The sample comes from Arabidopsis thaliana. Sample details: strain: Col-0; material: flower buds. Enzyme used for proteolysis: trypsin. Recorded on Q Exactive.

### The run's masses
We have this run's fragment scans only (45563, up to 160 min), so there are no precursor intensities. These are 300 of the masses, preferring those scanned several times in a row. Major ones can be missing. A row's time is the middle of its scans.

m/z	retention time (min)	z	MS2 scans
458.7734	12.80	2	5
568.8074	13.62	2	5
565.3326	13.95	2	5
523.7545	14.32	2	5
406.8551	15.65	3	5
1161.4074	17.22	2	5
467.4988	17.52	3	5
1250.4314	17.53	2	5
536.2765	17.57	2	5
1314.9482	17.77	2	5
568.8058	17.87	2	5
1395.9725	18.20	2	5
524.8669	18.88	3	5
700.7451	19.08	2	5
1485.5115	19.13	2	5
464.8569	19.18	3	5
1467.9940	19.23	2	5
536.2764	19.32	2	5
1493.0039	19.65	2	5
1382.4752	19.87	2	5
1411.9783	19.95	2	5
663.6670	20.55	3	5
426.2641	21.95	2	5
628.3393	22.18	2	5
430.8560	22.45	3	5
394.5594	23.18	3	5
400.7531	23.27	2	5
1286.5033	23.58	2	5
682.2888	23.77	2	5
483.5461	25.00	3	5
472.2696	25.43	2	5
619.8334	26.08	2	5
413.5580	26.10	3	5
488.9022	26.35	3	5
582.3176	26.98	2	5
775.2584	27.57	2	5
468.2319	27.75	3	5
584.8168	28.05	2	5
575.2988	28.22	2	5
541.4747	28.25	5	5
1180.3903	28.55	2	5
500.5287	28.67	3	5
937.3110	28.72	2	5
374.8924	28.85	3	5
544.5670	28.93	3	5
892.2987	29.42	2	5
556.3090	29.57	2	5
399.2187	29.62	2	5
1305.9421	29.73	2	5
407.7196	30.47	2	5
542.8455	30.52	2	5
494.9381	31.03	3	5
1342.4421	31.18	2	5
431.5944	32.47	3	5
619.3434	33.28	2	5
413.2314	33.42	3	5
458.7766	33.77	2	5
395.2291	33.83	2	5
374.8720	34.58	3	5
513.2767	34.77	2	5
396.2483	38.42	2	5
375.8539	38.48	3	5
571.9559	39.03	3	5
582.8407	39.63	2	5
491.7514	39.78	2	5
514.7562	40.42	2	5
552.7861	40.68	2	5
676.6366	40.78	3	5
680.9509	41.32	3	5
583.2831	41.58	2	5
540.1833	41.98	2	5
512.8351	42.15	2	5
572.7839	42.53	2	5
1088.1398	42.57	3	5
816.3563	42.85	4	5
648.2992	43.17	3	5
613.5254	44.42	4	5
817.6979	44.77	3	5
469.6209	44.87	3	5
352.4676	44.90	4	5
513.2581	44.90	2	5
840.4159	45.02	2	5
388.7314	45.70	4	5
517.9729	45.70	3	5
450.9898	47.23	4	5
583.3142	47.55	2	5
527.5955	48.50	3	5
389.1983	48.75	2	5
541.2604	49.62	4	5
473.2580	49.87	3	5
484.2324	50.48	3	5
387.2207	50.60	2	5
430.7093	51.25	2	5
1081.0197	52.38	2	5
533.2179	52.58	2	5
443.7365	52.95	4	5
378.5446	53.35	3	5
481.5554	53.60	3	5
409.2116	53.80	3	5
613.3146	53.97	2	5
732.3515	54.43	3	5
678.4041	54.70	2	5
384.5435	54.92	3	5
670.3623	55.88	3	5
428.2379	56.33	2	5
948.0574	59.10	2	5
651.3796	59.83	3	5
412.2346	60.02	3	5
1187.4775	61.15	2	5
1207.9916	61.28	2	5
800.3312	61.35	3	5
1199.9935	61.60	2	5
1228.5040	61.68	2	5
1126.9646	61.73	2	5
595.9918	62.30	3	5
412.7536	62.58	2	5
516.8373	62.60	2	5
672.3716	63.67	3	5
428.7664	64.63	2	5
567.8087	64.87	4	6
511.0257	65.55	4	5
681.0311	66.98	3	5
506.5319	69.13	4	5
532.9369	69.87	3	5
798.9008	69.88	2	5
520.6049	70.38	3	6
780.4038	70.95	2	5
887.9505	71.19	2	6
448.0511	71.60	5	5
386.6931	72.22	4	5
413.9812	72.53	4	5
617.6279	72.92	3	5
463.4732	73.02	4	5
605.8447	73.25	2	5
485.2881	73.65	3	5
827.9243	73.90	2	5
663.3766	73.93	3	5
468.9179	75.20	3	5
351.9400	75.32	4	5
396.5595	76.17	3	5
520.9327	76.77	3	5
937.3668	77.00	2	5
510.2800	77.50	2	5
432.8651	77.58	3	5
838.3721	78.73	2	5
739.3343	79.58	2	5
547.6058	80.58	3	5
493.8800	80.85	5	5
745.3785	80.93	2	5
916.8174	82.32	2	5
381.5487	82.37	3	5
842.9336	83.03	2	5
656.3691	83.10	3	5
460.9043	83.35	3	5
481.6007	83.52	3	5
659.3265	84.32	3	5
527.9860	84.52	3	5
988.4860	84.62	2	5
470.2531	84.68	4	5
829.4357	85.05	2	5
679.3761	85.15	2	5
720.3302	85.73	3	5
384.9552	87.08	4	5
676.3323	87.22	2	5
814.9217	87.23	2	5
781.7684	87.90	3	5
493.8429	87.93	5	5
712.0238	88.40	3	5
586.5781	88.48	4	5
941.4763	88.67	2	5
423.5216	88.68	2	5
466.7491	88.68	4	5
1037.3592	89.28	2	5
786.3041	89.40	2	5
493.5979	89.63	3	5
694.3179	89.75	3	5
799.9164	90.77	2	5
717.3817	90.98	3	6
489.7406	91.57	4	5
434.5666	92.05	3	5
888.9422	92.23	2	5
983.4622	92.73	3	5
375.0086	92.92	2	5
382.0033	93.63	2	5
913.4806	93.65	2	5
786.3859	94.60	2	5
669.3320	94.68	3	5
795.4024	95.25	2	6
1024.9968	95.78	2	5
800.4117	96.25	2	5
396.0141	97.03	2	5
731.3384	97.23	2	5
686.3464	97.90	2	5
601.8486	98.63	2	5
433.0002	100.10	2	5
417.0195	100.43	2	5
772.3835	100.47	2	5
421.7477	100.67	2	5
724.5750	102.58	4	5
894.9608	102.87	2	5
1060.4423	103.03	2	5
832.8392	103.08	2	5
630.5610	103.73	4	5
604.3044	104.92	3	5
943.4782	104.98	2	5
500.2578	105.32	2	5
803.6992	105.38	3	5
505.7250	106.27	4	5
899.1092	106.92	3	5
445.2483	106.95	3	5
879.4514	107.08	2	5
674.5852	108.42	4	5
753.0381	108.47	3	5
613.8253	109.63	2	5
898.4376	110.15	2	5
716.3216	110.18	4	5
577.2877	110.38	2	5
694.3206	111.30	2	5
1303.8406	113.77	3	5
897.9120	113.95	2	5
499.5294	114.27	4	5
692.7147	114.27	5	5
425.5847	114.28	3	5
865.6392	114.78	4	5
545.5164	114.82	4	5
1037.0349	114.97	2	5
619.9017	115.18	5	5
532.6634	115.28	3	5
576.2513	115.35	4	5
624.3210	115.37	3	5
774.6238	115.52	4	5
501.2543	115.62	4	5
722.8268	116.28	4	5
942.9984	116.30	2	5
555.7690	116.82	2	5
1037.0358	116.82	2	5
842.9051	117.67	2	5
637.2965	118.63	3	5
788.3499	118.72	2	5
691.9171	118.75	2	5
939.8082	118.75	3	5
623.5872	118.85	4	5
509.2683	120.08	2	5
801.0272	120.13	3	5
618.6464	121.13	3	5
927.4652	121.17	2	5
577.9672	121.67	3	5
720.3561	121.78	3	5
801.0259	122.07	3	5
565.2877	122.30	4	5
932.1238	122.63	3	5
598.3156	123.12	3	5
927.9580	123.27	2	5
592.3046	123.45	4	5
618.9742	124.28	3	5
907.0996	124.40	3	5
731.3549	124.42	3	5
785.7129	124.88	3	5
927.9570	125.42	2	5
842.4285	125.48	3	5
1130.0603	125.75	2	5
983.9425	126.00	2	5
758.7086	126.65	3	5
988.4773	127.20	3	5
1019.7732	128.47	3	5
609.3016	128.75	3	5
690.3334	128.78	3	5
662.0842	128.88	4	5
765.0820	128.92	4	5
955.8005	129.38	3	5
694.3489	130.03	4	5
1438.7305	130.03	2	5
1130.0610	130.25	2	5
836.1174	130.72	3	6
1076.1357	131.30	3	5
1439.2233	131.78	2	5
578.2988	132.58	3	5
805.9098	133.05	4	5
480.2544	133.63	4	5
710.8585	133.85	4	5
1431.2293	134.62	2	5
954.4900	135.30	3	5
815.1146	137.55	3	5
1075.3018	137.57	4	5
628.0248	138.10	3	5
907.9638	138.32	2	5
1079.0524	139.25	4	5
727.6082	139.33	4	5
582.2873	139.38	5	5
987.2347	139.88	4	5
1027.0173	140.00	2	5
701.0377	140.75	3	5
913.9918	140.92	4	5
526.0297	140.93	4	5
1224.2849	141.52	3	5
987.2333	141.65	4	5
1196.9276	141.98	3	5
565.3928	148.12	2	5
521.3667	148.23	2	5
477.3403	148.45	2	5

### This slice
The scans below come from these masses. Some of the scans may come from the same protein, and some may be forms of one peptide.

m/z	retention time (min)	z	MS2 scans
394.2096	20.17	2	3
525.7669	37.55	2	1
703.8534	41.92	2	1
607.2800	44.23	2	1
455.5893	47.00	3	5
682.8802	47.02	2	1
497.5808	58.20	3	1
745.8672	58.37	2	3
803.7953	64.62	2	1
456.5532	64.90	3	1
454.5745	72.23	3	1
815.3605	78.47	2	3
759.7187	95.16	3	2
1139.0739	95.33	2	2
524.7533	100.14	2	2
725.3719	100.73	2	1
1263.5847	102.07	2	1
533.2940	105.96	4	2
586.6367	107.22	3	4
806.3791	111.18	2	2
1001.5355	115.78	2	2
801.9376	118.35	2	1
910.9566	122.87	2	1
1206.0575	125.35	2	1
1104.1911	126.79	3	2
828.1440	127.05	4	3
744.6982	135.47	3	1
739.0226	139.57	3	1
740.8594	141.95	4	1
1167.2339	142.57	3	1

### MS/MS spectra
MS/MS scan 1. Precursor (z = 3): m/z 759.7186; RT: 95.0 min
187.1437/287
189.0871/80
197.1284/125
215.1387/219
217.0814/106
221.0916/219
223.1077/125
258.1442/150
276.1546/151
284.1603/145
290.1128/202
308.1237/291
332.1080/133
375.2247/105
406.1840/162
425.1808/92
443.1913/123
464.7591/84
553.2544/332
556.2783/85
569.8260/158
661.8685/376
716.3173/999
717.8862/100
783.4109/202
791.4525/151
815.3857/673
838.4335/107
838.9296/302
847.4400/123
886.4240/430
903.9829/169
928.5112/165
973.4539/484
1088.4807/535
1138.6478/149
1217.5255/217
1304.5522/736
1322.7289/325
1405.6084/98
Peak annotations: internal TI-CO at 187.1437, internal TI-H2O at 197.1284, internal TI at 215.1387, b2 at 221.0916, y2-H2O at 258.1442, y2 at 276.1546, b3-H2O at 290.1128, b3 at 308.1237, y3 at 375.2247, y8^2 at 464.7591, y10^2 at 569.8260, y12^2 at 661.8685, y14^2 at 783.4109, y7 at 791.4525, y15-H2O^2 at 838.4335, y15-NH3^2 at 838.9296, y15^2 at 847.4400, b16-H2O^2 at 886.4240, y16^2 at 903.9829, y8 at 928.5112, y10 at 1138.6478, y12 at 1322.7289
Top hit: YGSYLQNEPSPLHTTTIVEK 0.99
Source protein: V-type proton ATPase subunit d1 (VHA-d1, Q9LJI5)

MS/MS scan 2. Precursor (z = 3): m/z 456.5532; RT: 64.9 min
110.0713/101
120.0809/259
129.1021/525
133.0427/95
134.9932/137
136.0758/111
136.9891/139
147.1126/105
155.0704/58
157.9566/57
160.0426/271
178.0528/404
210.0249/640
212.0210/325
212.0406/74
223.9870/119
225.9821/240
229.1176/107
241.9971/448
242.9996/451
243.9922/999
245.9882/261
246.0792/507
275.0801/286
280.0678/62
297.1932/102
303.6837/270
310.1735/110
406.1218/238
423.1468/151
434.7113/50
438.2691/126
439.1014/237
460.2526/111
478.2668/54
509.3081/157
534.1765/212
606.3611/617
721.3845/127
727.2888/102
Peak annotations: y1-H2O at 129.1021, a1 at 133.0427, Imm-Y at 136.0758, y1 at 147.1126, b2 at 275.0801, internal PAK at 297.1932, y5^2 at 303.6837, y2 at 310.1735, b3 at 406.1218, y3 at 438.2691, internal PAKY at 460.2526, y4 at 509.3081, b4 at 534.1765, y5 at 606.3611, y6 at 721.3845
Top hit: C[+57.0215]NMQIDPAKYK 0.99
Source protein: Mitochondrial phosphate carrier protein 3, mitochondrial (MPT3, Q9FMU6)

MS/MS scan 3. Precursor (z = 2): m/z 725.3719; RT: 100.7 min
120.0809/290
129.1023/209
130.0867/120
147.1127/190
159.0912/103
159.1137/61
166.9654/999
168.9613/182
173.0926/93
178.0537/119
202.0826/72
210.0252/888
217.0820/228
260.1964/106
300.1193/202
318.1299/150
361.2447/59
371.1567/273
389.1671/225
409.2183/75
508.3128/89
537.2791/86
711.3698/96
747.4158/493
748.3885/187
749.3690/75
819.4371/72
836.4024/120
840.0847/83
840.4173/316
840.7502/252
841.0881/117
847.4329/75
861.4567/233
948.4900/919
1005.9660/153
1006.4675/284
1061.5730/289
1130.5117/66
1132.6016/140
Peak annotations: Imm-F at 120.0809, internal TA at 173.0926, internal SN at 202.0826, b2 at 217.0820, b3-H2O at 300.1193, b3 at 318.1299, b4-H2O at 371.1567, b4 at 389.1671, y3 at 409.2183, y4 at 537.2791, y6 at 747.4158, y7 at 861.4567, y8 at 948.4900, y9 at 1061.5730, y10 at 1132.6016
Top hit: TDTAISNPLQFSR 0.99
Source protein: Cysteine proteinase inhibitor 2 (CYS2, Q8L5T9)

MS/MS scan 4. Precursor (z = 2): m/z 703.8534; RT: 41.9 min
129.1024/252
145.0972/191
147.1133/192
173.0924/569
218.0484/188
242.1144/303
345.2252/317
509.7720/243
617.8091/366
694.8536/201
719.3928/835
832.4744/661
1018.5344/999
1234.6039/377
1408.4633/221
Peak annotations: y1-H2O at 129.1024, a2 at 145.0972, y1 at 147.1133, b2 at 173.0924, b3-H2O at 242.1144, y9^2 at 509.7720, y11^2 at 617.8091, precursor-H2O^2 at 694.8536, y6 at 719.3928, y7 at 832.4744, y9 at 1018.5344, y11 at 1234.6039
Top hit: ATSEGEISEKVEK 0.90
Source protein: Calvin cycle protein CP12-1, chloroplastic (CP12-1, O22914)

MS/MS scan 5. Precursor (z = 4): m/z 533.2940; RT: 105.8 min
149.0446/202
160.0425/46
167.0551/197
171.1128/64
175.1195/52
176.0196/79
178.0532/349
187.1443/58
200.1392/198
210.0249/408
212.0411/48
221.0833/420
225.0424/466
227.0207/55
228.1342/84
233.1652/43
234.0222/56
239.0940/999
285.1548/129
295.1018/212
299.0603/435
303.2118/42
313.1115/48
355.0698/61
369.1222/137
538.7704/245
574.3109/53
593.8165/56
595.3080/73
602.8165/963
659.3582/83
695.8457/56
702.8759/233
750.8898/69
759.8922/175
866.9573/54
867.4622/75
Peak annotations: b2 at 171.1128, b3 at 285.1548, y2 at 303.2118, y9^2 at 574.3109, y10-H2O^2 at 593.8165, y10^2 at 602.8165, y11^2 at 659.3582, y12^2 at 702.8759, y13-H2O^2 at 750.8898, y13^2 at 759.8922, y15^2 at 866.9573, y15^2+i at 867.4622
Top hit: AVNITINSIGTELTREDRK 0.99
Source protein: V-type proton ATPase subunit d1 (VHA-d1, Q9LJI5) (or a close relative)

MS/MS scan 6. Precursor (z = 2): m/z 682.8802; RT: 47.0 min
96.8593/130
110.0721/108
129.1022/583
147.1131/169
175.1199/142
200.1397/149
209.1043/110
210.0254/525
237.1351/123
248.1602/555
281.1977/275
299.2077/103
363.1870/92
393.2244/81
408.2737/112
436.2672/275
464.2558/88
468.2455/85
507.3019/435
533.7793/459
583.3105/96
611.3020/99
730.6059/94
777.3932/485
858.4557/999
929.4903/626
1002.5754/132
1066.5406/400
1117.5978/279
Peak annotations: Imm-H at 110.0721, y1-H2O at 129.1022, y1 at 147.1131, b2 at 200.1397, internal HA at 209.1043, internal VH at 237.1351, y2 at 248.1602, b3-H2O at 281.1977, b3 at 299.2077, y3 at 363.1870, a4 at 408.2737, b4 at 436.2672, b5 at 507.3019, y10^2 at 533.7793, y11^2 at 583.3105, internal PEVAVD at 611.3020, y8 at 858.4557, y9 at 929.4903, b10 at 1002.5754, y10 at 1066.5406, b11 at 1117.5978
Top hit: AKVHAPEVAVDTK 0.99
Source protein: V-type proton ATPase subunit E1 (VHA-E1, Q39258)

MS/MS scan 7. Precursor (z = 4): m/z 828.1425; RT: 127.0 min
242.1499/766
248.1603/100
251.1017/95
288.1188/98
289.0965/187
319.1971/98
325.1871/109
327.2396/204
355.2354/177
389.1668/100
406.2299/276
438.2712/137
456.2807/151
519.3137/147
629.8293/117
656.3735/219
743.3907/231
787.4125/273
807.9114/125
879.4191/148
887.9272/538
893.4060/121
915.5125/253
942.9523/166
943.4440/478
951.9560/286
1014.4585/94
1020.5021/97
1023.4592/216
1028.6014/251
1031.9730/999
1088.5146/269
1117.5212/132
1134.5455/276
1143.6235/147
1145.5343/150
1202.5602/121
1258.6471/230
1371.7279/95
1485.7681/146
Peak annotations: b3 at 242.1499, y2 at 248.1603, internal TAD at 288.1188, internal C[+57.0215]Q at 289.0965, y3 at 319.1971, a4 at 327.2396, b4 at 355.2354, internal TTAD at 389.1668, y4 at 406.2299, b5-H2O at 438.2712, b5 at 456.2807, y5 at 519.3137, y11^2 at 629.8293, y6 at 656.3735, b8 at 743.3907, y7 at 787.4125, y14^2 at 807.9114, y15-NH3^2 at 879.4191, y15^2 at 887.9272, y8 at 915.5125, y16-H2O^2 at 942.9523, y16-NH3^2 at 943.4440, y16^2 at 951.9560, b10 at 1020.5021, y9 at 1028.6014, y17^2 at 1031.9730, y18^2 at 1088.5146, b11-NH3 at 1117.5212, b11 at 1134.5455, y10 at 1143.6235, y19^2 at 1145.5343, y20^2 at 1202.5602, y11 at 1258.6471, y12 at 1371.7279, y13 at 1485.7681
Top hit: AGLLTTADYNNLC[+57.0215]QC[+57.0215]ENLDDIKMHLSATK 0.99
Source protein: V-type proton ATPase subunit d1 (VHA-d1, Q9LJI5) (or a close relative)

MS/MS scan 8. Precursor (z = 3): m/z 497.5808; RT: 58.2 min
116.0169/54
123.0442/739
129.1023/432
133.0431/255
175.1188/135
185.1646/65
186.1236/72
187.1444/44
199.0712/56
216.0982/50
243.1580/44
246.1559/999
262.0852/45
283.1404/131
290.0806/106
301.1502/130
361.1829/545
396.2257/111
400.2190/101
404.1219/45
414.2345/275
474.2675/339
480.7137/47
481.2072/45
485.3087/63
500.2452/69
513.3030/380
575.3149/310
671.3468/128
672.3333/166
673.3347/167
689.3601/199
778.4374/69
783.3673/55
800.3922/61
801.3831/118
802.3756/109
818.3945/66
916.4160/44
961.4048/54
Peak annotations: Imm-C(cam) at 133.0431, y1 at 175.1188, internal GK at 186.1236, internal NT at 216.0982, y2 at 246.1559, internal C[+57.0215]E-CO at 262.0852, b3-H2O at 283.1404, internal C[+57.0215]E at 290.0806, b3 at 301.1502, y3 at 361.1829, b4-H2O at 396.2257, internal C[+57.0215]EN at 404.1219, b4 at 414.2345, y4 at 474.2675, y8-H2O^2 at 480.7137, y8-NH3^2 at 481.2072, a5 at 485.3087, b5 at 513.3030, y5 at 575.3149, y6-H2O at 671.3468, y6-NH3 at 672.3333, b6 at 673.3347, y6 at 689.3601, y7-H2O at 800.3922, b7 at 802.3756, y7 at 818.3945, b8 at 916.4160, y8-NH3 at 961.4048
Top hit: DGKIVC[+57.0215]ENTLDAR 0.99
Source protein: V-type proton ATPase subunit E1 (VHA-E1, Q39258) (or a close relative)

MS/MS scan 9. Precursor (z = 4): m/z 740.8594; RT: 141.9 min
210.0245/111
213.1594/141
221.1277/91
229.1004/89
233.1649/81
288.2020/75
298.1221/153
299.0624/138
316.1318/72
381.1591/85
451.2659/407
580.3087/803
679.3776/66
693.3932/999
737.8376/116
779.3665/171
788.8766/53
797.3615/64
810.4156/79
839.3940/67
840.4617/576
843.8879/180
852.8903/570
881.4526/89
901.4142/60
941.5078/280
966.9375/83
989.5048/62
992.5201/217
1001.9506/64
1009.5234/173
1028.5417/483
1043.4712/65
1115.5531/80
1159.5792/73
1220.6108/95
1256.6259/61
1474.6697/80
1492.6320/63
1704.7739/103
Peak annotations: b2 at 213.1594, internal PM at 229.1004, y2 at 288.2020, internal PMS-H2O at 298.1221, internal PMS at 316.1318, y3 at 451.2659, y4 at 580.3087, y5 at 693.3932, b12^2 at 737.8376, b13-H2O^2 at 779.3665, y6 at 840.4617, b14-H2O^2 at 843.8879, b14^2 at 852.8903, b15^2 at 901.4142, y7 at 941.5078, b16^2 at 966.9375, y8 at 1028.5417, b9 at 1115.5531, y9 at 1159.5792, y10 at 1256.6259, b12 at 1474.6697, b14 at 1704.7739
Top hit: LVDDYKHMLC[+57.0215]QATEPMSTFLEYIR 0.90
Source protein: V-type proton ATPase subunit d1 (VHA-d1, Q9LJI5) (or a close relative)

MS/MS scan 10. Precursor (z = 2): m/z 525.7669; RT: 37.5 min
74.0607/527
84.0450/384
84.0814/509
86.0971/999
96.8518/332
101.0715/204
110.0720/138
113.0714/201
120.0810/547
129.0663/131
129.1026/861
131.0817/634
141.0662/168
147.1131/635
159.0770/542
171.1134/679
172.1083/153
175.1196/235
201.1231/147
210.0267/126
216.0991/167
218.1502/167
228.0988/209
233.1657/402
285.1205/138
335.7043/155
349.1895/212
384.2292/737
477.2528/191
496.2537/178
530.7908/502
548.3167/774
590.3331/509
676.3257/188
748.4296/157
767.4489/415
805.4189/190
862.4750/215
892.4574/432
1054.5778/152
Peak annotations: Imm-T at 74.0607, Imm-Q-NH3 at 84.0450, Imm-K-NH3 at 84.0814, Imm-L/I at 86.0971, Imm-Q at 101.0715, y1-H2O at 129.1026, a2 at 131.0817, b2-H2O at 141.0662, y1 at 147.1131, b2 at 159.0770, y2-NH3 at 201.1231, y2 at 218.1502, b3-H2O at 228.0988, y3 at 349.1895, y4 at 477.2528, y5 at 590.3331, y7 at 805.4189, y8 at 892.4574
Top hit: GTSSQLQMAK 0.99
Source protein: Protein KINASE OF THE OUTER CHLOROPLAST MEMBRANE 1 (KOC1, Q8RWX4)

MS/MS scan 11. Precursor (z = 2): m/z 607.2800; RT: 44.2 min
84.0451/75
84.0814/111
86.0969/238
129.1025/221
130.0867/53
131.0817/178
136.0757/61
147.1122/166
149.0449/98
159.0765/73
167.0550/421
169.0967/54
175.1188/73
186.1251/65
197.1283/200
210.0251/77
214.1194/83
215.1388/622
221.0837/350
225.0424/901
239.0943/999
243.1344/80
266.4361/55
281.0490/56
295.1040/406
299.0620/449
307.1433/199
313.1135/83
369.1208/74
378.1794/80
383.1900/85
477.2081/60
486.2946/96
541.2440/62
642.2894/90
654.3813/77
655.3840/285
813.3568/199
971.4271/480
Peak annotations: Imm-E-H2O at 84.0451, Imm-K-NH3 at 84.0814, Imm-L/I at 86.0969, y1-H2O at 129.1025, y1-NH3 at 130.0867, Imm-Y at 136.0757, y1 at 147.1122, a2 at 215.1388, b2 at 243.1344, y2 at 307.1433, y3 at 378.1794, b4-H2O at 383.1900, y9-H2O^2 at 477.2081, y4 at 541.2440, y5 at 642.2894, y7 at 813.3568, y9 at 971.4271
Top hit: EIGTGNTYAC[+57.0215]K 0.99
Source protein: Calcium-dependent protein kinase 21 (CPK21, Q9ZSA2)

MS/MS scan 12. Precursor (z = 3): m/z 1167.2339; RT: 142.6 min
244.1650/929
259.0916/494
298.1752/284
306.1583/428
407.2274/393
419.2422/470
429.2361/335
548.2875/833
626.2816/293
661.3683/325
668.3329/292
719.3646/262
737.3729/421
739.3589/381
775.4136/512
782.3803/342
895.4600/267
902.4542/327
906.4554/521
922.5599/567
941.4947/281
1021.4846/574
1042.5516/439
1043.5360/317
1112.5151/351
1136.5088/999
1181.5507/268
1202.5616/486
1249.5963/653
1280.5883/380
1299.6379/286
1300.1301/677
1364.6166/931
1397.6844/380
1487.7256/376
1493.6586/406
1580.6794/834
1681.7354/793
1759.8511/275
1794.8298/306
Peak annotations: y2 at 306.1583, y3 at 419.2422, internal LVDT at 429.2361, y4 at 548.2875, y5 at 661.3683, y6 at 775.4136, y7 at 906.4554, b9 at 922.5599, y8 at 1021.4846, y9 at 1136.5088, y10 at 1249.5963, y11 at 1364.6166, y12 at 1493.6586, y13 at 1580.6794, y14 at 1681.7354, y15 at 1794.8298
Top hit: LVLVDTPLAPYFSEC[+57.0215]LTSEDLDDMNIEIMR 0.99
Source protein: V-type proton ATPase subunit d1 (VHA-d1, Q9LJI5) (or a close relative)

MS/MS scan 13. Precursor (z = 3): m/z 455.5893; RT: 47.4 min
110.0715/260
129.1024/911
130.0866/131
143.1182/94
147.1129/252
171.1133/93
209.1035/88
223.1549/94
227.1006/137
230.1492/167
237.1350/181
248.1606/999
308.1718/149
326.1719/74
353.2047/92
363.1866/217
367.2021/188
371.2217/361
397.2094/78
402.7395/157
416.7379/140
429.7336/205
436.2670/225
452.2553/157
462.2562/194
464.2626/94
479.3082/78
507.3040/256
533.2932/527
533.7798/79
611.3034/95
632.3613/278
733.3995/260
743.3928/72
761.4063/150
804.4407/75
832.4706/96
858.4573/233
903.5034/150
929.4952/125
Same neutral mass as scan 6, in a different charge state and at about the same time. Shared peaks include that scan's b4, b5, y1, y2, y3, y8, y9 and y10^2.
Peak annotations: Imm-H at 110.0715, y1-H2O at 129.1024, y1-NH3 at 130.0866, internal VA-CO at 143.1182, y1 at 147.1129, internal VA at 171.1133, internal HA at 209.1035, internal PE at 227.1006, y2-H2O at 230.1492, internal VH at 237.1350, y2 at 248.1606, y6-NH3^2 at 308.1718, internal PEV at 326.1719, y3 at 363.1866, b7^2 at 367.2021, internal APEV at 397.2094, b8^2 at 416.7379, y8^2 at 429.7336, b4 at 436.2670, b9^2 at 452.2553, y4 at 462.2562, a5 at 479.3082, b5 at 507.3040, y5 at 533.2932, y10^2 at 533.7798, internal PEVAVD at 611.3034, y6 at 632.3613, b7 at 733.3995, y7-H2O at 743.3928, y7 at 761.4063, b8 at 832.4706, y8 at 858.4573, b9 at 903.5034, y9 at 929.4952
Top hit: AKVHAPEVAVDTK 0.99
Source protein: V-type proton ATPase subunit E1 (VHA-E1, Q39258)

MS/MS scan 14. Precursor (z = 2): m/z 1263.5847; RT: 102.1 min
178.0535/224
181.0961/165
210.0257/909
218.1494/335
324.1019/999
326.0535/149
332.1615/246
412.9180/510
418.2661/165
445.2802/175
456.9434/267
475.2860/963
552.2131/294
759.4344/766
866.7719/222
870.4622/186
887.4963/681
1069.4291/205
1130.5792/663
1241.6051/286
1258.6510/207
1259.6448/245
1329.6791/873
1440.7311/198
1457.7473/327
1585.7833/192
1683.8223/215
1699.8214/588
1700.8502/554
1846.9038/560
Peak annotations: y2 at 218.1494, b2 at 324.1019, y4 at 418.2661, y5 at 475.2860, b4 at 552.2131, y8 at 759.4344, y9-NH3 at 870.4622, y9 at 887.4963, b8 at 1069.4291, y11 at 1130.5792, y12-NH3 at 1241.6051, y12 at 1258.6510, y12+i at 1259.6448, y13 at 1329.6791, y14 at 1457.7473, y15 at 1585.7833, y16 at 1699.8214, y17 at 1846.9038
Top hit: YC[+57.0215]VEQFNQQAQNEQGNIGSIAK 0.99
Source protein: Cysteine proteinase inhibitor 2 (CYS2, Q8L5T9)

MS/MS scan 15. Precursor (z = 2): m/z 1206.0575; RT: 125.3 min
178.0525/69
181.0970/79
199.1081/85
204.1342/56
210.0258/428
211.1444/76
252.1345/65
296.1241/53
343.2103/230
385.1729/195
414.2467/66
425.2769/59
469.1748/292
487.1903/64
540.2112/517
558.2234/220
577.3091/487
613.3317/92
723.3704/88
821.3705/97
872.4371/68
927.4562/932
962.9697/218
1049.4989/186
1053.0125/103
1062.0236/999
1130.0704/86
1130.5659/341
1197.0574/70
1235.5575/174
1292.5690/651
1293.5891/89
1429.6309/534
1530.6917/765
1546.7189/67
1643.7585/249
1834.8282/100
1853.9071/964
Peak annotations: internal PT-H2O at 181.0970, internal PT at 199.1081, internal PL at 211.1444, y3 at 343.2103, internal DPTA at 385.1729, y4 at 414.2467, internal PLLT at 425.2769, b4-H2O at 469.1748, b4 at 487.1903, b5-H2O at 540.2112, b5 at 558.2234, y5 at 577.3091, y7 at 821.3705, y17^2 at 927.4562, y18^2 at 962.9697, y9 at 1049.4989, y20-H2O^2 at 1053.0125, y20^2 at 1062.0236, precursor-H2O^2 at 1197.0574, y11 at 1235.5575, y12 at 1292.5690, y13 at 1429.6309, y14 at 1530.6917, y15 at 1643.7585, b17 at 1834.8282, y17 at 1853.9071
Top hit: [+42.0106]-MDPTAPLLTHGGEVEEDYAPAR 0.99
Source protein: Protein DETOXIFICATION 35 (DTX35, F4JTB3)

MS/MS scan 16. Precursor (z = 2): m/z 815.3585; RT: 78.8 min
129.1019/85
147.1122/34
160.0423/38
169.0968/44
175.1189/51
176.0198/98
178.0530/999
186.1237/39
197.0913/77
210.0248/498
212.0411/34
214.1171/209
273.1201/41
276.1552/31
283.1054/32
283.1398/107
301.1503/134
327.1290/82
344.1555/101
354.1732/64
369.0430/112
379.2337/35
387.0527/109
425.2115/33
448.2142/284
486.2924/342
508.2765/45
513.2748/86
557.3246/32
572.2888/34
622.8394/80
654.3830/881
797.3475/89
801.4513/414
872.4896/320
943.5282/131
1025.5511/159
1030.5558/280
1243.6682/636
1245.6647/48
Peak annotations: no assignments
Top hit: no confident match

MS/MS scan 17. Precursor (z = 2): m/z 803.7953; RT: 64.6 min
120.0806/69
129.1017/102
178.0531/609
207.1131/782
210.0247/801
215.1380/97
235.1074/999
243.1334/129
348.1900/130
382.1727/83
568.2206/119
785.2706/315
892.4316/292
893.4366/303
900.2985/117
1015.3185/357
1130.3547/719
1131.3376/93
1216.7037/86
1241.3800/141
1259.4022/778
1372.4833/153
Peak annotations: Imm-F at 120.0806, y1-H2O at 129.1017, a2 at 207.1131, internal IE-CO at 215.1380, b2 at 235.1074, internal IE at 243.1334, b3 at 348.1900, y4 at 568.2206, y6 at 785.2706, y7 at 900.2985, y8 at 1015.3185, y9 at 1130.3547, y10-H2O at 1241.3800, y10 at 1259.4022, y11 at 1372.4833
Top hit: SFIEDDDGC[+57.0215]C[+57.0215]C[+57.0215]TK 0.99
Source protein: hypothetical protein (AT9943_LOCUS21343, A0A7G2FDL8)

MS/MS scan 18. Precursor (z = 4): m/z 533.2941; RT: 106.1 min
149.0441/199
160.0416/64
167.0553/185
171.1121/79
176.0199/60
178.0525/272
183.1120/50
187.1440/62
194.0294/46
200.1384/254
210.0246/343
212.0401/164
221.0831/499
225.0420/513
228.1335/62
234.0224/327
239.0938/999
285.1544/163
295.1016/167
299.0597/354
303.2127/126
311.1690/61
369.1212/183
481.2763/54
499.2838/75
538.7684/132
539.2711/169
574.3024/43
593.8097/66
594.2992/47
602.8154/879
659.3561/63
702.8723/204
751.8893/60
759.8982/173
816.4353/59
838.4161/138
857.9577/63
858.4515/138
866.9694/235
Same precursor as scan 5 and at about the same time. Shared peaks include that scan's b2, b3, y2, y9^2, y10^2, y11^2, y12^2 and y13^2.
Peak annotations: b2 at 171.1121, b3 at 285.1544, y2 at 303.2127, b5-H2O at 481.2763, b5 at 499.2838, y9^2 at 574.3024, y10-H2O^2 at 593.8097, y10-NH3^2 at 594.2992, y10^2 at 602.8154, y11^2 at 659.3561, y12^2 at 702.8723, y13^2 at 759.8982, y14^2 at 816.4353, y15-H2O^2 at 857.9577, y15-NH3^2 at 858.4515
Top hit: AVNITINSIGTELTREDRK 0.99
Source protein: V-type proton ATPase subunit d1 (VHA-d1, Q9LJI5) (or a close relative)

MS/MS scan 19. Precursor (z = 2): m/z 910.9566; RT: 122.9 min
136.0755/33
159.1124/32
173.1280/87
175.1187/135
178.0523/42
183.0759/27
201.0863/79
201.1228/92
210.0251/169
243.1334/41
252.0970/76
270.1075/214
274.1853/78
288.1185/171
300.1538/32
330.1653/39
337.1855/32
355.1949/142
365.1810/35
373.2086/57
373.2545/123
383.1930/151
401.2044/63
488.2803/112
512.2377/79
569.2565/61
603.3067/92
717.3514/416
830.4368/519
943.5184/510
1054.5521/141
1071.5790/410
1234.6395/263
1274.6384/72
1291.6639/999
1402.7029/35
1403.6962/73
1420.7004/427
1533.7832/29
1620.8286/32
Peak annotations: Imm-Y at 136.0755, internal SL-CO at 173.1280, y1 at 175.1187, b2-H2O at 183.0759, b2 at 201.0863, internal SL at 201.1228, internal LE at 243.1334, b3-H2O at 270.1075, y2 at 274.1853, b3 at 288.1185, internal LEG at 300.1538, internal SLE at 330.1653, a4 at 373.2086, y3 at 373.2545, b4-H2O at 383.1930, b4 at 401.2044, y4 at 488.2803, b5-H2O at 512.2377, b6-H2O at 569.2565, y5 at 603.3067, y6 at 717.3514, y7 at 830.4368, y8 at 943.5184, y9-NH3 at 1054.5521, y9 at 1071.5790, y10 at 1234.6395, y11-NH3 at 1274.6384, y11 at 1291.6639, y12-H2O at 1402.7029, y12 at 1420.7004, y13 at 1533.7832, y14 at 1620.8286
Top hit: EASLEGYQLLNDDVVR 0.99
Source protein: hypothetical protein (AT9943_LOCUS21343, A0A7G2FDL8)

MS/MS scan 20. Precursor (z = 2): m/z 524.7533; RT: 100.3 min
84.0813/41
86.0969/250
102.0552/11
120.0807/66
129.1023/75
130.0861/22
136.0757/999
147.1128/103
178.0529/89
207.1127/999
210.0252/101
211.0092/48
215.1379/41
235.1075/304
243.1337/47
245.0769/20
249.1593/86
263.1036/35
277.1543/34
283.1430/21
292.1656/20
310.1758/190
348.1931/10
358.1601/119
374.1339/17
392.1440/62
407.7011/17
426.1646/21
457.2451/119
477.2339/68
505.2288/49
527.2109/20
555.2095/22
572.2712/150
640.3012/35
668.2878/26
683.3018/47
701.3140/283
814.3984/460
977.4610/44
Peak annotations: Imm-K-NH3 at 84.0813, Imm-L/I at 86.0969, Imm-E at 102.0552, Imm-F at 120.0807, y1-H2O at 129.1023, y1-NH3 at 130.0861, Imm-Y at 136.0757, y1 at 147.1128, a2 at 207.1127, internal LE-CO at 215.1379, b2 at 235.1075, internal LE at 243.1337, internal ED at 245.0769, internal YL-CO at 249.1593, internal DF at 263.1036, internal YL at 277.1543, y2-H2O at 292.1656, y2 at 310.1758, b3 at 348.1931, internal LED at 358.1601, internal EDF-H2O at 374.1339, internal EDF at 392.1440, y6^2 at 407.7011, internal DFY at 426.1646, y3 at 457.2451, b4 at 477.2339, internal LEDF at 505.2288, internal EDFY at 555.2095, y4 at 572.2712, y5-H2O at 683.3018, y5 at 701.3140, y6 at 814.3984, y7 at 977.4610
Top hit: AYLEDFYK 0.99
Source protein: V-type proton ATPase subunit d1 (VHA-d1, Q9LJI5)

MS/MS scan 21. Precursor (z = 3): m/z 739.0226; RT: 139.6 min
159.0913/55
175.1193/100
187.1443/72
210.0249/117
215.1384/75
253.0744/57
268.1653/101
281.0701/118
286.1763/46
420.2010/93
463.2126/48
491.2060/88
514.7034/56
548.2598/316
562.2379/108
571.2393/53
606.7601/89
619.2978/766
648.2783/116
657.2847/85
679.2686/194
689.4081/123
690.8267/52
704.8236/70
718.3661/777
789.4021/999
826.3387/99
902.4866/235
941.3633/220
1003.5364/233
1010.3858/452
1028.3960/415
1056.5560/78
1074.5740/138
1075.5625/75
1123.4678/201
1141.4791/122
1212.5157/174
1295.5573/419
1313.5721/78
Peak annotations: y1 at 175.1193, internal TL-CO at 187.1443, internal TL at 215.1384, a2 at 253.0744, internal PLG at 268.1653, b2 at 281.0701, internal IAT at 286.1763, y3 at 420.2010, a4 at 463.2126, b4 at 491.2060, b9^2 at 514.7034, y4 at 548.2598, b10-H2O^2 at 562.2379, b10^2 at 571.2393, b11^2 at 606.7601, y5 at 619.2978, b12-H2O^2 at 648.2783, b12^2 at 657.2847, b6 at 679.2686, b13-H2O^2 at 704.8236, y6 at 718.3661, y7 at 789.4021, b7 at 826.3387, y8 at 902.4866, b8 at 941.3633, y9 at 1003.5364, b9-H2O at 1010.3858, b9 at 1028.3960, y10-H2O at 1056.5560, y10 at 1074.5740, b10-H2O at 1123.4678, b10 at 1141.4791, b11 at 1212.5157, b12-H2O at 1295.5573, b12 at 1313.5721
Top hit: C[+39.9949]HPLGMFDSIATLAVAQNMR 0.75
Source protein: V-type proton ATPase subunit d1 (VHA-d1, Q9LJI5) (or a close relative), if the peptide is right

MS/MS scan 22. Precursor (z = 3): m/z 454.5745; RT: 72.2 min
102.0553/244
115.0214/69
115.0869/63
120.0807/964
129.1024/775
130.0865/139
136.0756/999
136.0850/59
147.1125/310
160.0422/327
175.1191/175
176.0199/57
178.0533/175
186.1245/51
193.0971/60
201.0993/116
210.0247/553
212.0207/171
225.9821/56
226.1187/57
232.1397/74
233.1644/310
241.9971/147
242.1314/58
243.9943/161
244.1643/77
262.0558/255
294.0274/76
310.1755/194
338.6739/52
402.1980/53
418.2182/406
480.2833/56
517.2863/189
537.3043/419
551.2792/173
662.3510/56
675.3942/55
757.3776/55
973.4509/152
Peak annotations: Imm-E at 102.0553, Imm-F at 120.0807, y1-H2O at 129.1024, y1-NH3 at 130.0865, Imm-Y at 136.0756, y1 at 147.1125, b3-H2O^2 at 186.1245, a2 at 233.1644, y2 at 310.1755, internal KSEG at 402.1980, y4 at 480.2833, y5 at 537.3043, y10^2 at 551.2792, b6 at 662.3510, y7 at 757.3776, y9 at 973.4509
Top hit: FIKSEGYGGLYK 0.99
Source protein: Mitochondrial phosphate carrier protein 3, mitochondrial (MPT3, Q9FMU6)

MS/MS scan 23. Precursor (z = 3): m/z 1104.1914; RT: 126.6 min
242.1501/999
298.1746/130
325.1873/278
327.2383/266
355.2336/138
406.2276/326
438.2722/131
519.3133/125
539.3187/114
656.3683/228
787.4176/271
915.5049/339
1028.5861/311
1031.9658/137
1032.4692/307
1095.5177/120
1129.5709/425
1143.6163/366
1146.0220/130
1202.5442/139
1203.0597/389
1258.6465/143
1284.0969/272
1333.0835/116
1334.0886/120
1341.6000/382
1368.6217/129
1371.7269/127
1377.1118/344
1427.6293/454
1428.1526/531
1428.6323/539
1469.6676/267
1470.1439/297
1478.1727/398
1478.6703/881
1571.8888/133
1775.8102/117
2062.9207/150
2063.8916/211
Peak annotations: b3 at 242.1501, a4 at 327.2383, b4 at 355.2336, y4 at 406.2276, b5-H2O at 438.2722, y5 at 519.3133, b6-H2O at 539.3187, y6 at 656.3683, y7 at 787.4176, y8 at 915.5049, y9 at 1028.5861, y17^2 at 1031.9658, y17^2+i at 1032.4692, y10 at 1143.6163, y20^2 at 1202.5442, y11 at 1258.6465, y21^2 at 1284.0969, y22-NH3^2 at 1333.0835, y22^2 at 1341.6000, y23-NH3^2 at 1368.6217, y12 at 1371.7269, y23^2 at 1377.1118, y24^2 at 1427.6293, y25-NH3^2 at 1469.6676, y25^2 at 1478.1727, y25^2+i at 1478.6703, y17 at 2062.9207
Top hit: AGLLTTADYNNLC[+57.0215]QC[+57.0215]ENLDDIKMHLSATK picked at isotope +1 0.99
Source protein: V-type proton ATPase subunit d1 (VHA-d1, Q9LJI5) (or a close relative)

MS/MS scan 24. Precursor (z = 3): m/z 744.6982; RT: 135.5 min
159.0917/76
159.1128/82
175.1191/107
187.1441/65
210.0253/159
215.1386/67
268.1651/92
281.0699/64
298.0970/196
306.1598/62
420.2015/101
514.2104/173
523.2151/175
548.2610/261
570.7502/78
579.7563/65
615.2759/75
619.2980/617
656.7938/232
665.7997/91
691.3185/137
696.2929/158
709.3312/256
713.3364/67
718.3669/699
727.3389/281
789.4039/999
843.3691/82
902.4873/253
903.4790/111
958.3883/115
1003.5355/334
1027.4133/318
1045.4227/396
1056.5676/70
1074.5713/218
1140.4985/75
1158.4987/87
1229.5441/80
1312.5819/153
Peak annotations: y1 at 175.1191, internal TL-CO at 187.1441, internal TL at 215.1386, internal PLG at 268.1651, b2 at 298.0970, y2 at 306.1598, y3 at 420.2015, b9-H2O^2 at 514.2104, b9^2 at 523.2151, y4 at 548.2610, b10-H2O^2 at 570.7502, b10^2 at 579.7563, b11^2 at 615.2759, y5 at 619.2980, b12-H2O^2 at 656.7938, b12^2 at 665.7997, b6 at 696.2929, b13-H2O^2 at 713.3364, y6 at 718.3669, y7 at 789.4039, b7 at 843.3691, y8 at 902.4873, b8 at 958.3883, y9 at 1003.5355, b9-H2O at 1027.4133, b9 at 1045.4227, y10-H2O at 1056.5676, y10 at 1074.5713, b10-H2O at 1140.4985, b10 at 1158.4987, b11 at 1229.5441, b12-H2O at 1312.5819
Top hit: C[+57.0215]HPLGMFDSIATLAVAQNMR 0.99
Source protein: V-type proton ATPase subunit d1 (VHA-d1, Q9LJI5) (or a close relative)

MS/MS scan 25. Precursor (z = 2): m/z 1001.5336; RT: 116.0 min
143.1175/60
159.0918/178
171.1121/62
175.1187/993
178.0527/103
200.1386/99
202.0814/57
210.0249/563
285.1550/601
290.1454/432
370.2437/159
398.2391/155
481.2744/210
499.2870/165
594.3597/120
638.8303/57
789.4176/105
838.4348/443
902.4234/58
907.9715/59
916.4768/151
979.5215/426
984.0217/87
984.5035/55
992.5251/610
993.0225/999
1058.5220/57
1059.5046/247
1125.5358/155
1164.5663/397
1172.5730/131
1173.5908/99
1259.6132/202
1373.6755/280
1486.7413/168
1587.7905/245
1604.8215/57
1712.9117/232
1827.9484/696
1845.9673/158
Compared with scan 5, this peptide measures about 128.09 Da lighter. Shared peaks include scan 5's b2 and b3. Moved by the same mass, divided by the ion's charge: scan 5's y2 to 175.1187 (y1 here), y12^2 to 638.8303 (y11^2 here).
Peak annotations: a2 at 143.1175, b2 at 171.1121, y1 at 175.1187, internal NS at 202.0814, b3 at 285.1550, y2 at 290.1454, a4 at 370.2437, b4 at 398.2391, b5-H2O at 481.2744, b5 at 499.2870, b6-H2O at 594.3597, y11^2 at 638.8303, y6 at 789.4176, y16-NH3^2 at 907.9715, y16^2 at 916.4768, precursor-H2O^2 at 992.5251, precursor-NH3^2 at 993.0225, y9-H2O at 1058.5220, y9-NH3 at 1059.5046, y11-NH3 at 1259.6132, y12-NH3 at 1373.6755, y13-NH3 at 1486.7413, y14-NH3 at 1587.7905, y14 at 1604.8215, b16 at 1712.9117, b17 at 1827.9484
Top hit: AVNITINSIGTELTREDR 0.90
Source protein: V-type proton ATPase subunit d1 (VHA-d1, Q9LJI5) (or a close relative)

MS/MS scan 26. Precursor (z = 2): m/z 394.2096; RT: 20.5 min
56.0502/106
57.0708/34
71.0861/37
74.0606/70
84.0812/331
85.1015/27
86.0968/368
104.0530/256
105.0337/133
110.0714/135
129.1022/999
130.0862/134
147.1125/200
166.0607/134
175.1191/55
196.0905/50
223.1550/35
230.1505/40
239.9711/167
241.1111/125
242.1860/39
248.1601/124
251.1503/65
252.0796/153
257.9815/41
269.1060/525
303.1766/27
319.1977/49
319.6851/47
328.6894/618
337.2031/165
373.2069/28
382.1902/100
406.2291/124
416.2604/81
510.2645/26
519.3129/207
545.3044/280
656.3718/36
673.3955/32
Compared with scan 7, this peptide measures about 2522.14 Da lighter. Shared peaks include that scan's y2, y3, y4, y5 and y6.
Peak annotations: Imm-T at 74.0606, Imm-K-NH3 at 84.0812, Imm-L/I at 86.0968, Imm-M at 104.0530, Imm-H at 110.0714, y1-H2O at 129.1022, y1-NH3 at 130.0862, y1 at 147.1125, internal HL-CO at 223.1550, y2-H2O at 230.1505, a2 at 241.1111, y2 at 248.1601, internal HL at 251.1503, b2 at 269.1060, y3 at 319.1977, y6-H2O^2 at 319.6851, y6^2 at 328.6894, internal LSAT at 373.2069, b3 at 382.1902, y4 at 406.2291, y5 at 519.3129, y6 at 656.3718
Top hit: MHLSATK 0.99
Source protein: V-type proton ATPase subunit d1 (VHA-d1, Q9LJI5) (or a close relative)

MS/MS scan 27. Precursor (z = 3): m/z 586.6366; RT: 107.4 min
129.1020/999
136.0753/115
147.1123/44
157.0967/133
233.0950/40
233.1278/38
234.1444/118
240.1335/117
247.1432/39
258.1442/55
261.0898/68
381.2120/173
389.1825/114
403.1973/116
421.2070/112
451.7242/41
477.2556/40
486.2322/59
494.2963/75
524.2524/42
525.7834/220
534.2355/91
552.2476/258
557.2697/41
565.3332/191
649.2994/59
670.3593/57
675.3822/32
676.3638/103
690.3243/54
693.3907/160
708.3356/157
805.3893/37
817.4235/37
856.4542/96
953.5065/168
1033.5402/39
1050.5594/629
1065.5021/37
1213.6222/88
Peak annotations: a2 at 129.1020, Imm-Y at 136.0753, y1 at 147.1123, b2 at 157.0967, internal ME-CO at 233.0950, y2 at 234.1444, internal EK-H2O at 240.1335, internal EK at 258.1442, internal ME at 261.0898, y3 at 381.2120, internal MEK at 389.1825, b7^2 at 403.1973, internal EKY at 421.2070, b8^2 at 451.7242, y8^2 at 477.2556, internal PPYQ at 486.2322, y4 at 494.2963, b9-H2O^2 at 524.2524, y9^2 at 525.7834, internal MEKY at 552.2476, internal PPYQA at 557.2697, y5 at 565.3332, y6-H2O at 675.3822, y6-NH3 at 676.3638, b6-H2O at 690.3243, y6 at 693.3907, b6 at 708.3356, b7 at 805.3893, y7 at 856.4542, y8 at 953.5065, y9-NH3 at 1033.5402, y9 at 1050.5594, b9 at 1065.5021, y10 at 1213.6222
Top hit: GVMEKYPPYQAIFSK 0.99
Source protein: V-type proton ATPase subunit d1 (VHA-d1, Q9LJI5) (or a close relative)

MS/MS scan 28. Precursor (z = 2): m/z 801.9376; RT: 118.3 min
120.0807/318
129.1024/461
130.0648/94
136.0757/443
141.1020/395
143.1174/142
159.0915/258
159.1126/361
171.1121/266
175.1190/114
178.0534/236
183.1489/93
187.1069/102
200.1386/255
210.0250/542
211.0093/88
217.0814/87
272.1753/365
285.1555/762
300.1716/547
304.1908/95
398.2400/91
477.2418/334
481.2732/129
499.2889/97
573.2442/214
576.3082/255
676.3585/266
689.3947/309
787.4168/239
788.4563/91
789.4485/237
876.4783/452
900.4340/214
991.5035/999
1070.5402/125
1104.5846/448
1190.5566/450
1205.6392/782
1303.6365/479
Against scan 25, the neutral mass is about 399.19 Da lighter. Shared peaks include that scan's b2, b3, b4, b5 and y1. Shifted by that mass: scan 25's y14 to 1205.6392 (y11 here).
Peak annotations: a2 at 143.1174, b2 at 171.1121, y1 at 175.1190, b3 at 285.1555, b4 at 398.2400, b5-H2O at 481.2732, b5 at 499.2889, y6 at 676.3585, y7 at 789.4485, y8 at 876.4783, y9 at 991.5035, y10 at 1104.5846, y11 at 1205.6392
Top hit: AVNITIN[+0.9840]SIGTELTR 0.99
Source protein: V-type proton ATPase subunit d1 (VHA-d1, Q9LJI5) (or a close relative)

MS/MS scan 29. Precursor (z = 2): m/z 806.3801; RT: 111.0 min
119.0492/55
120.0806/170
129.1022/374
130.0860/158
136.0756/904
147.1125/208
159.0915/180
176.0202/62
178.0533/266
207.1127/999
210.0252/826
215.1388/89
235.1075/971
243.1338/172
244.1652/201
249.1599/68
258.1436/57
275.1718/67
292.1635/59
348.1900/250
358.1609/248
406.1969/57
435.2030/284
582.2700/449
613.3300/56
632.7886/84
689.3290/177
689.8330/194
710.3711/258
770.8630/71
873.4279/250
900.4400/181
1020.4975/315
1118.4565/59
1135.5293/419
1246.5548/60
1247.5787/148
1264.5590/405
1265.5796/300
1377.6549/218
Relative to scan 20, the neutral mass is about 563.25 Da heavier. The peaks in common include scan 20's b2, b3 and y1. Moved by the same mass: scan 20's y2 to 873.4279 (y6 here), y3 to 1020.4975 (y7 here), y4 to 1135.5293 (y8 here), y5 to 1264.5590 (y9 here), y6 to 1377.6549 (y10 here).
Peak annotations: Imm-F at 120.0806, y1-H2O at 129.1022, y1-NH3 at 130.0860, Imm-Y at 136.0756, y1 at 147.1125, a2 at 207.1127, internal LE-CO at 215.1388, b2 at 235.1075, internal LE at 243.1338, y2-NH3 at 258.1436, y2 at 275.1718, internal YK at 292.1635, b3 at 348.1900, internal LED at 358.1609, internal YLE at 406.1969, y3 at 435.2030, y4 at 582.2700, y9^2 at 632.7886, y10^2 at 689.3290, y10^2+i at 689.8330, y5 at 710.3711, y11^2 at 770.8630, y6 at 873.4279, y7 at 1020.4975, y8 at 1135.5293, y9-H2O at 1246.5548, y9 at 1264.5590, y10 at 1377.6549
Top hit: AYLEDFYKFC[+57.0215]QK 0.99
Source protein: V-type proton ATPase subunit d1 (VHA-d1, Q9LJI5)

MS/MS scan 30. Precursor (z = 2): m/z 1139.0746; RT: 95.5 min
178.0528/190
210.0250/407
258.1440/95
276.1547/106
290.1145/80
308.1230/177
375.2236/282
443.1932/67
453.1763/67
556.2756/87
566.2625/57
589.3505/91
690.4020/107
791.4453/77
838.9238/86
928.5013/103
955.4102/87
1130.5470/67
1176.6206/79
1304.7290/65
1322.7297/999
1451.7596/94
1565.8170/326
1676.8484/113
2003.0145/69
Same neutral mass as scan 1, in a different charge state. Shared peaks include that scan's b3, y2, y3, y7, y8 and y12.
Peak annotations: y2-H2O at 258.1440, y2 at 276.1547, b3-H2O at 290.1145, b3 at 308.1230, y3 at 375.2236, b4-H2O at 453.1763, b5-H2O at 566.2625, y5 at 589.3505, y6 at 690.4020, y7 at 791.4453, y15-NH3^2 at 838.9238, y8 at 928.5013, b8 at 955.4102, precursor-NH3^2 at 1130.5470, y12-H2O at 1304.7290, y12 at 1322.7297, y13 at 1451.7596, y14 at 1565.8170, y15-NH3 at 1676.8484
Top hit: YGSYLQNEPSPLHTTTIVEK 0.99
Source protein: V-type proton ATPase subunit d1 (VHA-d1, Q9LJI5)

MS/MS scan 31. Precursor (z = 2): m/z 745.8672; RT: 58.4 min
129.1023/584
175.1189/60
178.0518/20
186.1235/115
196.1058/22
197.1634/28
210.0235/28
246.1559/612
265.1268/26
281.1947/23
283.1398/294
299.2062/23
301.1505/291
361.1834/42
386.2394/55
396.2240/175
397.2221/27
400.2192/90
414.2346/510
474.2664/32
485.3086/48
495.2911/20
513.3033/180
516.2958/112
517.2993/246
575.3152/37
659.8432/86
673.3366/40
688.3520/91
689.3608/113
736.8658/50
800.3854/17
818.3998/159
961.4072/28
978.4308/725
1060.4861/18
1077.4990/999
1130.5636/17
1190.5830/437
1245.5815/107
The same neutral mass as scan 8, at another charge and at about the same time. Recurring here: scan 8's b6, y1, y2, y3, y4, y5, y6 and y7.
Peak annotations: y1 at 175.1189, internal GK at 186.1235, y2 at 246.1559, b3-H2O at 283.1398, internal GKI at 299.2062, b3 at 301.1505, y3 at 361.1834, a4 at 386.2394, b4-H2O at 396.2240, b4 at 414.2346, y4 at 474.2664, a5 at 485.3086, b5-H2O at 495.2911, b5 at 513.3033, y5 at 575.3152, y11^2 at 659.8432, b6 at 673.3366, y12^2 at 688.3520, y6 at 689.3608, precursor-H2O^2 at 736.8658, y7-H2O at 800.3854, y7 at 818.3998, y8-NH3 at 961.4072, y8 at 978.4308, y9 at 1077.4990, y10 at 1190.5830, b11 at 1245.5815
Top hit: DGKIVC[+57.0215]ENTLDAR 0.99
Source protein: V-type proton ATPase subunit E1 (VHA-E1, Q39258) (or a close relative)

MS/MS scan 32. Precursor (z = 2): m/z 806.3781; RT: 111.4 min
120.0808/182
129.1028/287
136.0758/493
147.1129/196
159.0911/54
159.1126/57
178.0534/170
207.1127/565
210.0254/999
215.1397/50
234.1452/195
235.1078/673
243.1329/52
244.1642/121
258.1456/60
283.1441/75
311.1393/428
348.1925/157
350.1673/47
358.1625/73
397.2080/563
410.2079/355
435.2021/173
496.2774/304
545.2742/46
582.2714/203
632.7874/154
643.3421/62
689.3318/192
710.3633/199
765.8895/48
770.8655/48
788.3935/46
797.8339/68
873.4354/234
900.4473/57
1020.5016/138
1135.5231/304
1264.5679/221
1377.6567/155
The same precursor as scan 29 and at about the same time. Shared peaks include that scan's y6, y7, y8, y9, y9^2, y10, y10^2 and y11^2.
Peak annotations: Imm-F at 120.0808, y1-H2O at 129.1028, Imm-Y at 136.0758, y1 at 147.1129, a2 at 207.1127, internal LE-CO at 215.1397, b2 at 235.1078, internal LE at 243.1329, y2-NH3 at 258.1456, internal FY-CO at 283.1441, internal FY at 311.1393, b3 at 348.1925, internal LED at 358.1625, y3 at 435.2021, y4 at 582.2714, y9^2 at 632.7874, y10^2 at 689.3318, y5 at 710.3633, y11^2 at 770.8655, y6 at 873.4354, y7 at 1020.5016, y8 at 1135.5231, y9 at 1264.5679, y10 at 1377.6567
Top hit: AYLEDFYKFC[+57.0215]QK 0.99
Source protein: V-type proton ATPase subunit d1 (VHA-d1, Q9LJI5)

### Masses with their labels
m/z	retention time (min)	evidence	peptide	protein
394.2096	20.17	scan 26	MHLSATK	VHA-d1 (or a close relative)
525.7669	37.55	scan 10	GTSSQLQMAK	KOC1
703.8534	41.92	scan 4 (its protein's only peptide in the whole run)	ATSEGEISEKVEK	CP12-1 (rests on one peptide)
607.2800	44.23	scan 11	EIGTGNTYAC[+57.0215]K	CPK21
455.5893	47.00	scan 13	AKVHAPEVAVDTK	VHA-E1
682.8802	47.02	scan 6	AKVHAPEVAVDTK	VHA-E1
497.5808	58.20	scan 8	DGKIVC[+57.0215]ENTLDAR	VHA-E1 (or a close relative)
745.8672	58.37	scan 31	DGKIVC[+57.0215]ENTLDAR	VHA-E1 (or a close relative)
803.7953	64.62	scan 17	SFIEDDDGC[+57.0215]C[+57.0215]C[+57.0215]TK	hypothetical protein (A0A7G2FDL8)
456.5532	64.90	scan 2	C[+57.0215]NMQIDPAKYK	MPT3
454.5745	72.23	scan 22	FIKSEGYGGLYK	MPT3
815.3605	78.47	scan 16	unlabelled	-
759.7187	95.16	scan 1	YGSYLQNEPSPLHTTTIVEK	VHA-d1
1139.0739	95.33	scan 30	YGSYLQNEPSPLHTTTIVEK	VHA-d1
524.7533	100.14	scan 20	AYLEDFYK	VHA-d1
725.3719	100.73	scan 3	TDTAISNPLQFSR	CYS2
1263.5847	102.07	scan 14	YC[+57.0215]VEQFNQQAQNEQGNIGSIAK	CYS2
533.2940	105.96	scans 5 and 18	AVNITINSIGTELTREDRK	VHA-d1 (or a close relative)
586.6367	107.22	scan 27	GVMEKYPPYQAIFSK	VHA-d1 (or a close relative)
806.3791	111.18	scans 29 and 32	AYLEDFYKFC[+57.0215]QK	VHA-d1
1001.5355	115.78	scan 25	AVNITINSIGTELTREDR	VHA-d1 (or a close relative)
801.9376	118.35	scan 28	AVNITIN[+0.9840]SIGTELTR	VHA-d1 (or a close relative)
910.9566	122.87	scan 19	EASLEGYQLLNDDVVR	hypothetical protein (A0A7G2FDL8)
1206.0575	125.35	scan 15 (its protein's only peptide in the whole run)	[+42.0106]-MDPTAPLLTHGGEVEEDYAPAR	DTX35 (rests on one peptide)
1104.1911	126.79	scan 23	AGLLTTADYNNLC[+57.0215]QC[+57.0215]ENLDDIKMHLSATK picked at isotope +1	VHA-d1 (or a close relative)
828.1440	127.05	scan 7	AGLLTTADYNNLC[+57.0215]QC[+57.0215]ENLDDIKMHLSATK	VHA-d1 (or a close relative)
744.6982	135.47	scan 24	C[+57.0215]HPLGMFDSIATLAVAQNMR	VHA-d1 (or a close relative)
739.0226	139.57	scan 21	C[+39.9949]HPLGMFDSIATLAVAQNMR (uncertain)	VHA-d1 (or a close relative), if the peptide is right
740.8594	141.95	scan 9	LVDDYKHMLC[+57.0215]QATEPMSTFLEYIR	VHA-d1 (or a close relative)
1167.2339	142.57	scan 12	LVLVDTPLAPYFSEC[+57.0215]LTSEDLDDMNIEIMR	VHA-d1 (or a close relative)

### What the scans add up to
- Scans 1, 5, 7, 9, 12, 18, 20, 23, 24, 25, 26, 27, 28, 29, 30 and 32: 12 peptides of V-type proton ATPase subunit d1 (VHA-d1, Q9LJI5). These scans cover residues 25-73, 78-101, 129-148, 153-182, 188-199, 220-238 and 266-280 of its 351 residues. 9 of the peptides could also come from a close relative. Scan 21 may belong here too.
- Scans 2 and 22: 2 peptides of Mitochondrial phosphate carrier protein 3, mitochondrial (MPT3, Q9FMU6). These scans cover residues 104-114 and 220-231 of its 375 residues.
- Scans 3 and 14: 2 peptides of Cysteine proteinase inhibitor 2 (CYS2, Q8L5T9). These scans cover residues 57-91 of its 147 residues.
- Scans 6, 8, 13 and 31: 2 peptides of V-type proton ATPase subunit E1 (VHA-E1, Q39258). These scans cover residues 157-169 and 196-208 of its 230 residues. 1 of the peptides could also come from a close relative.
- Scans 17 and 19: 2 peptides of hypothetical protein (AT9943_LOCUS21343, A0A7G2FDL8). These scans cover residues 789-804 and 813-825 of its 1065 residues.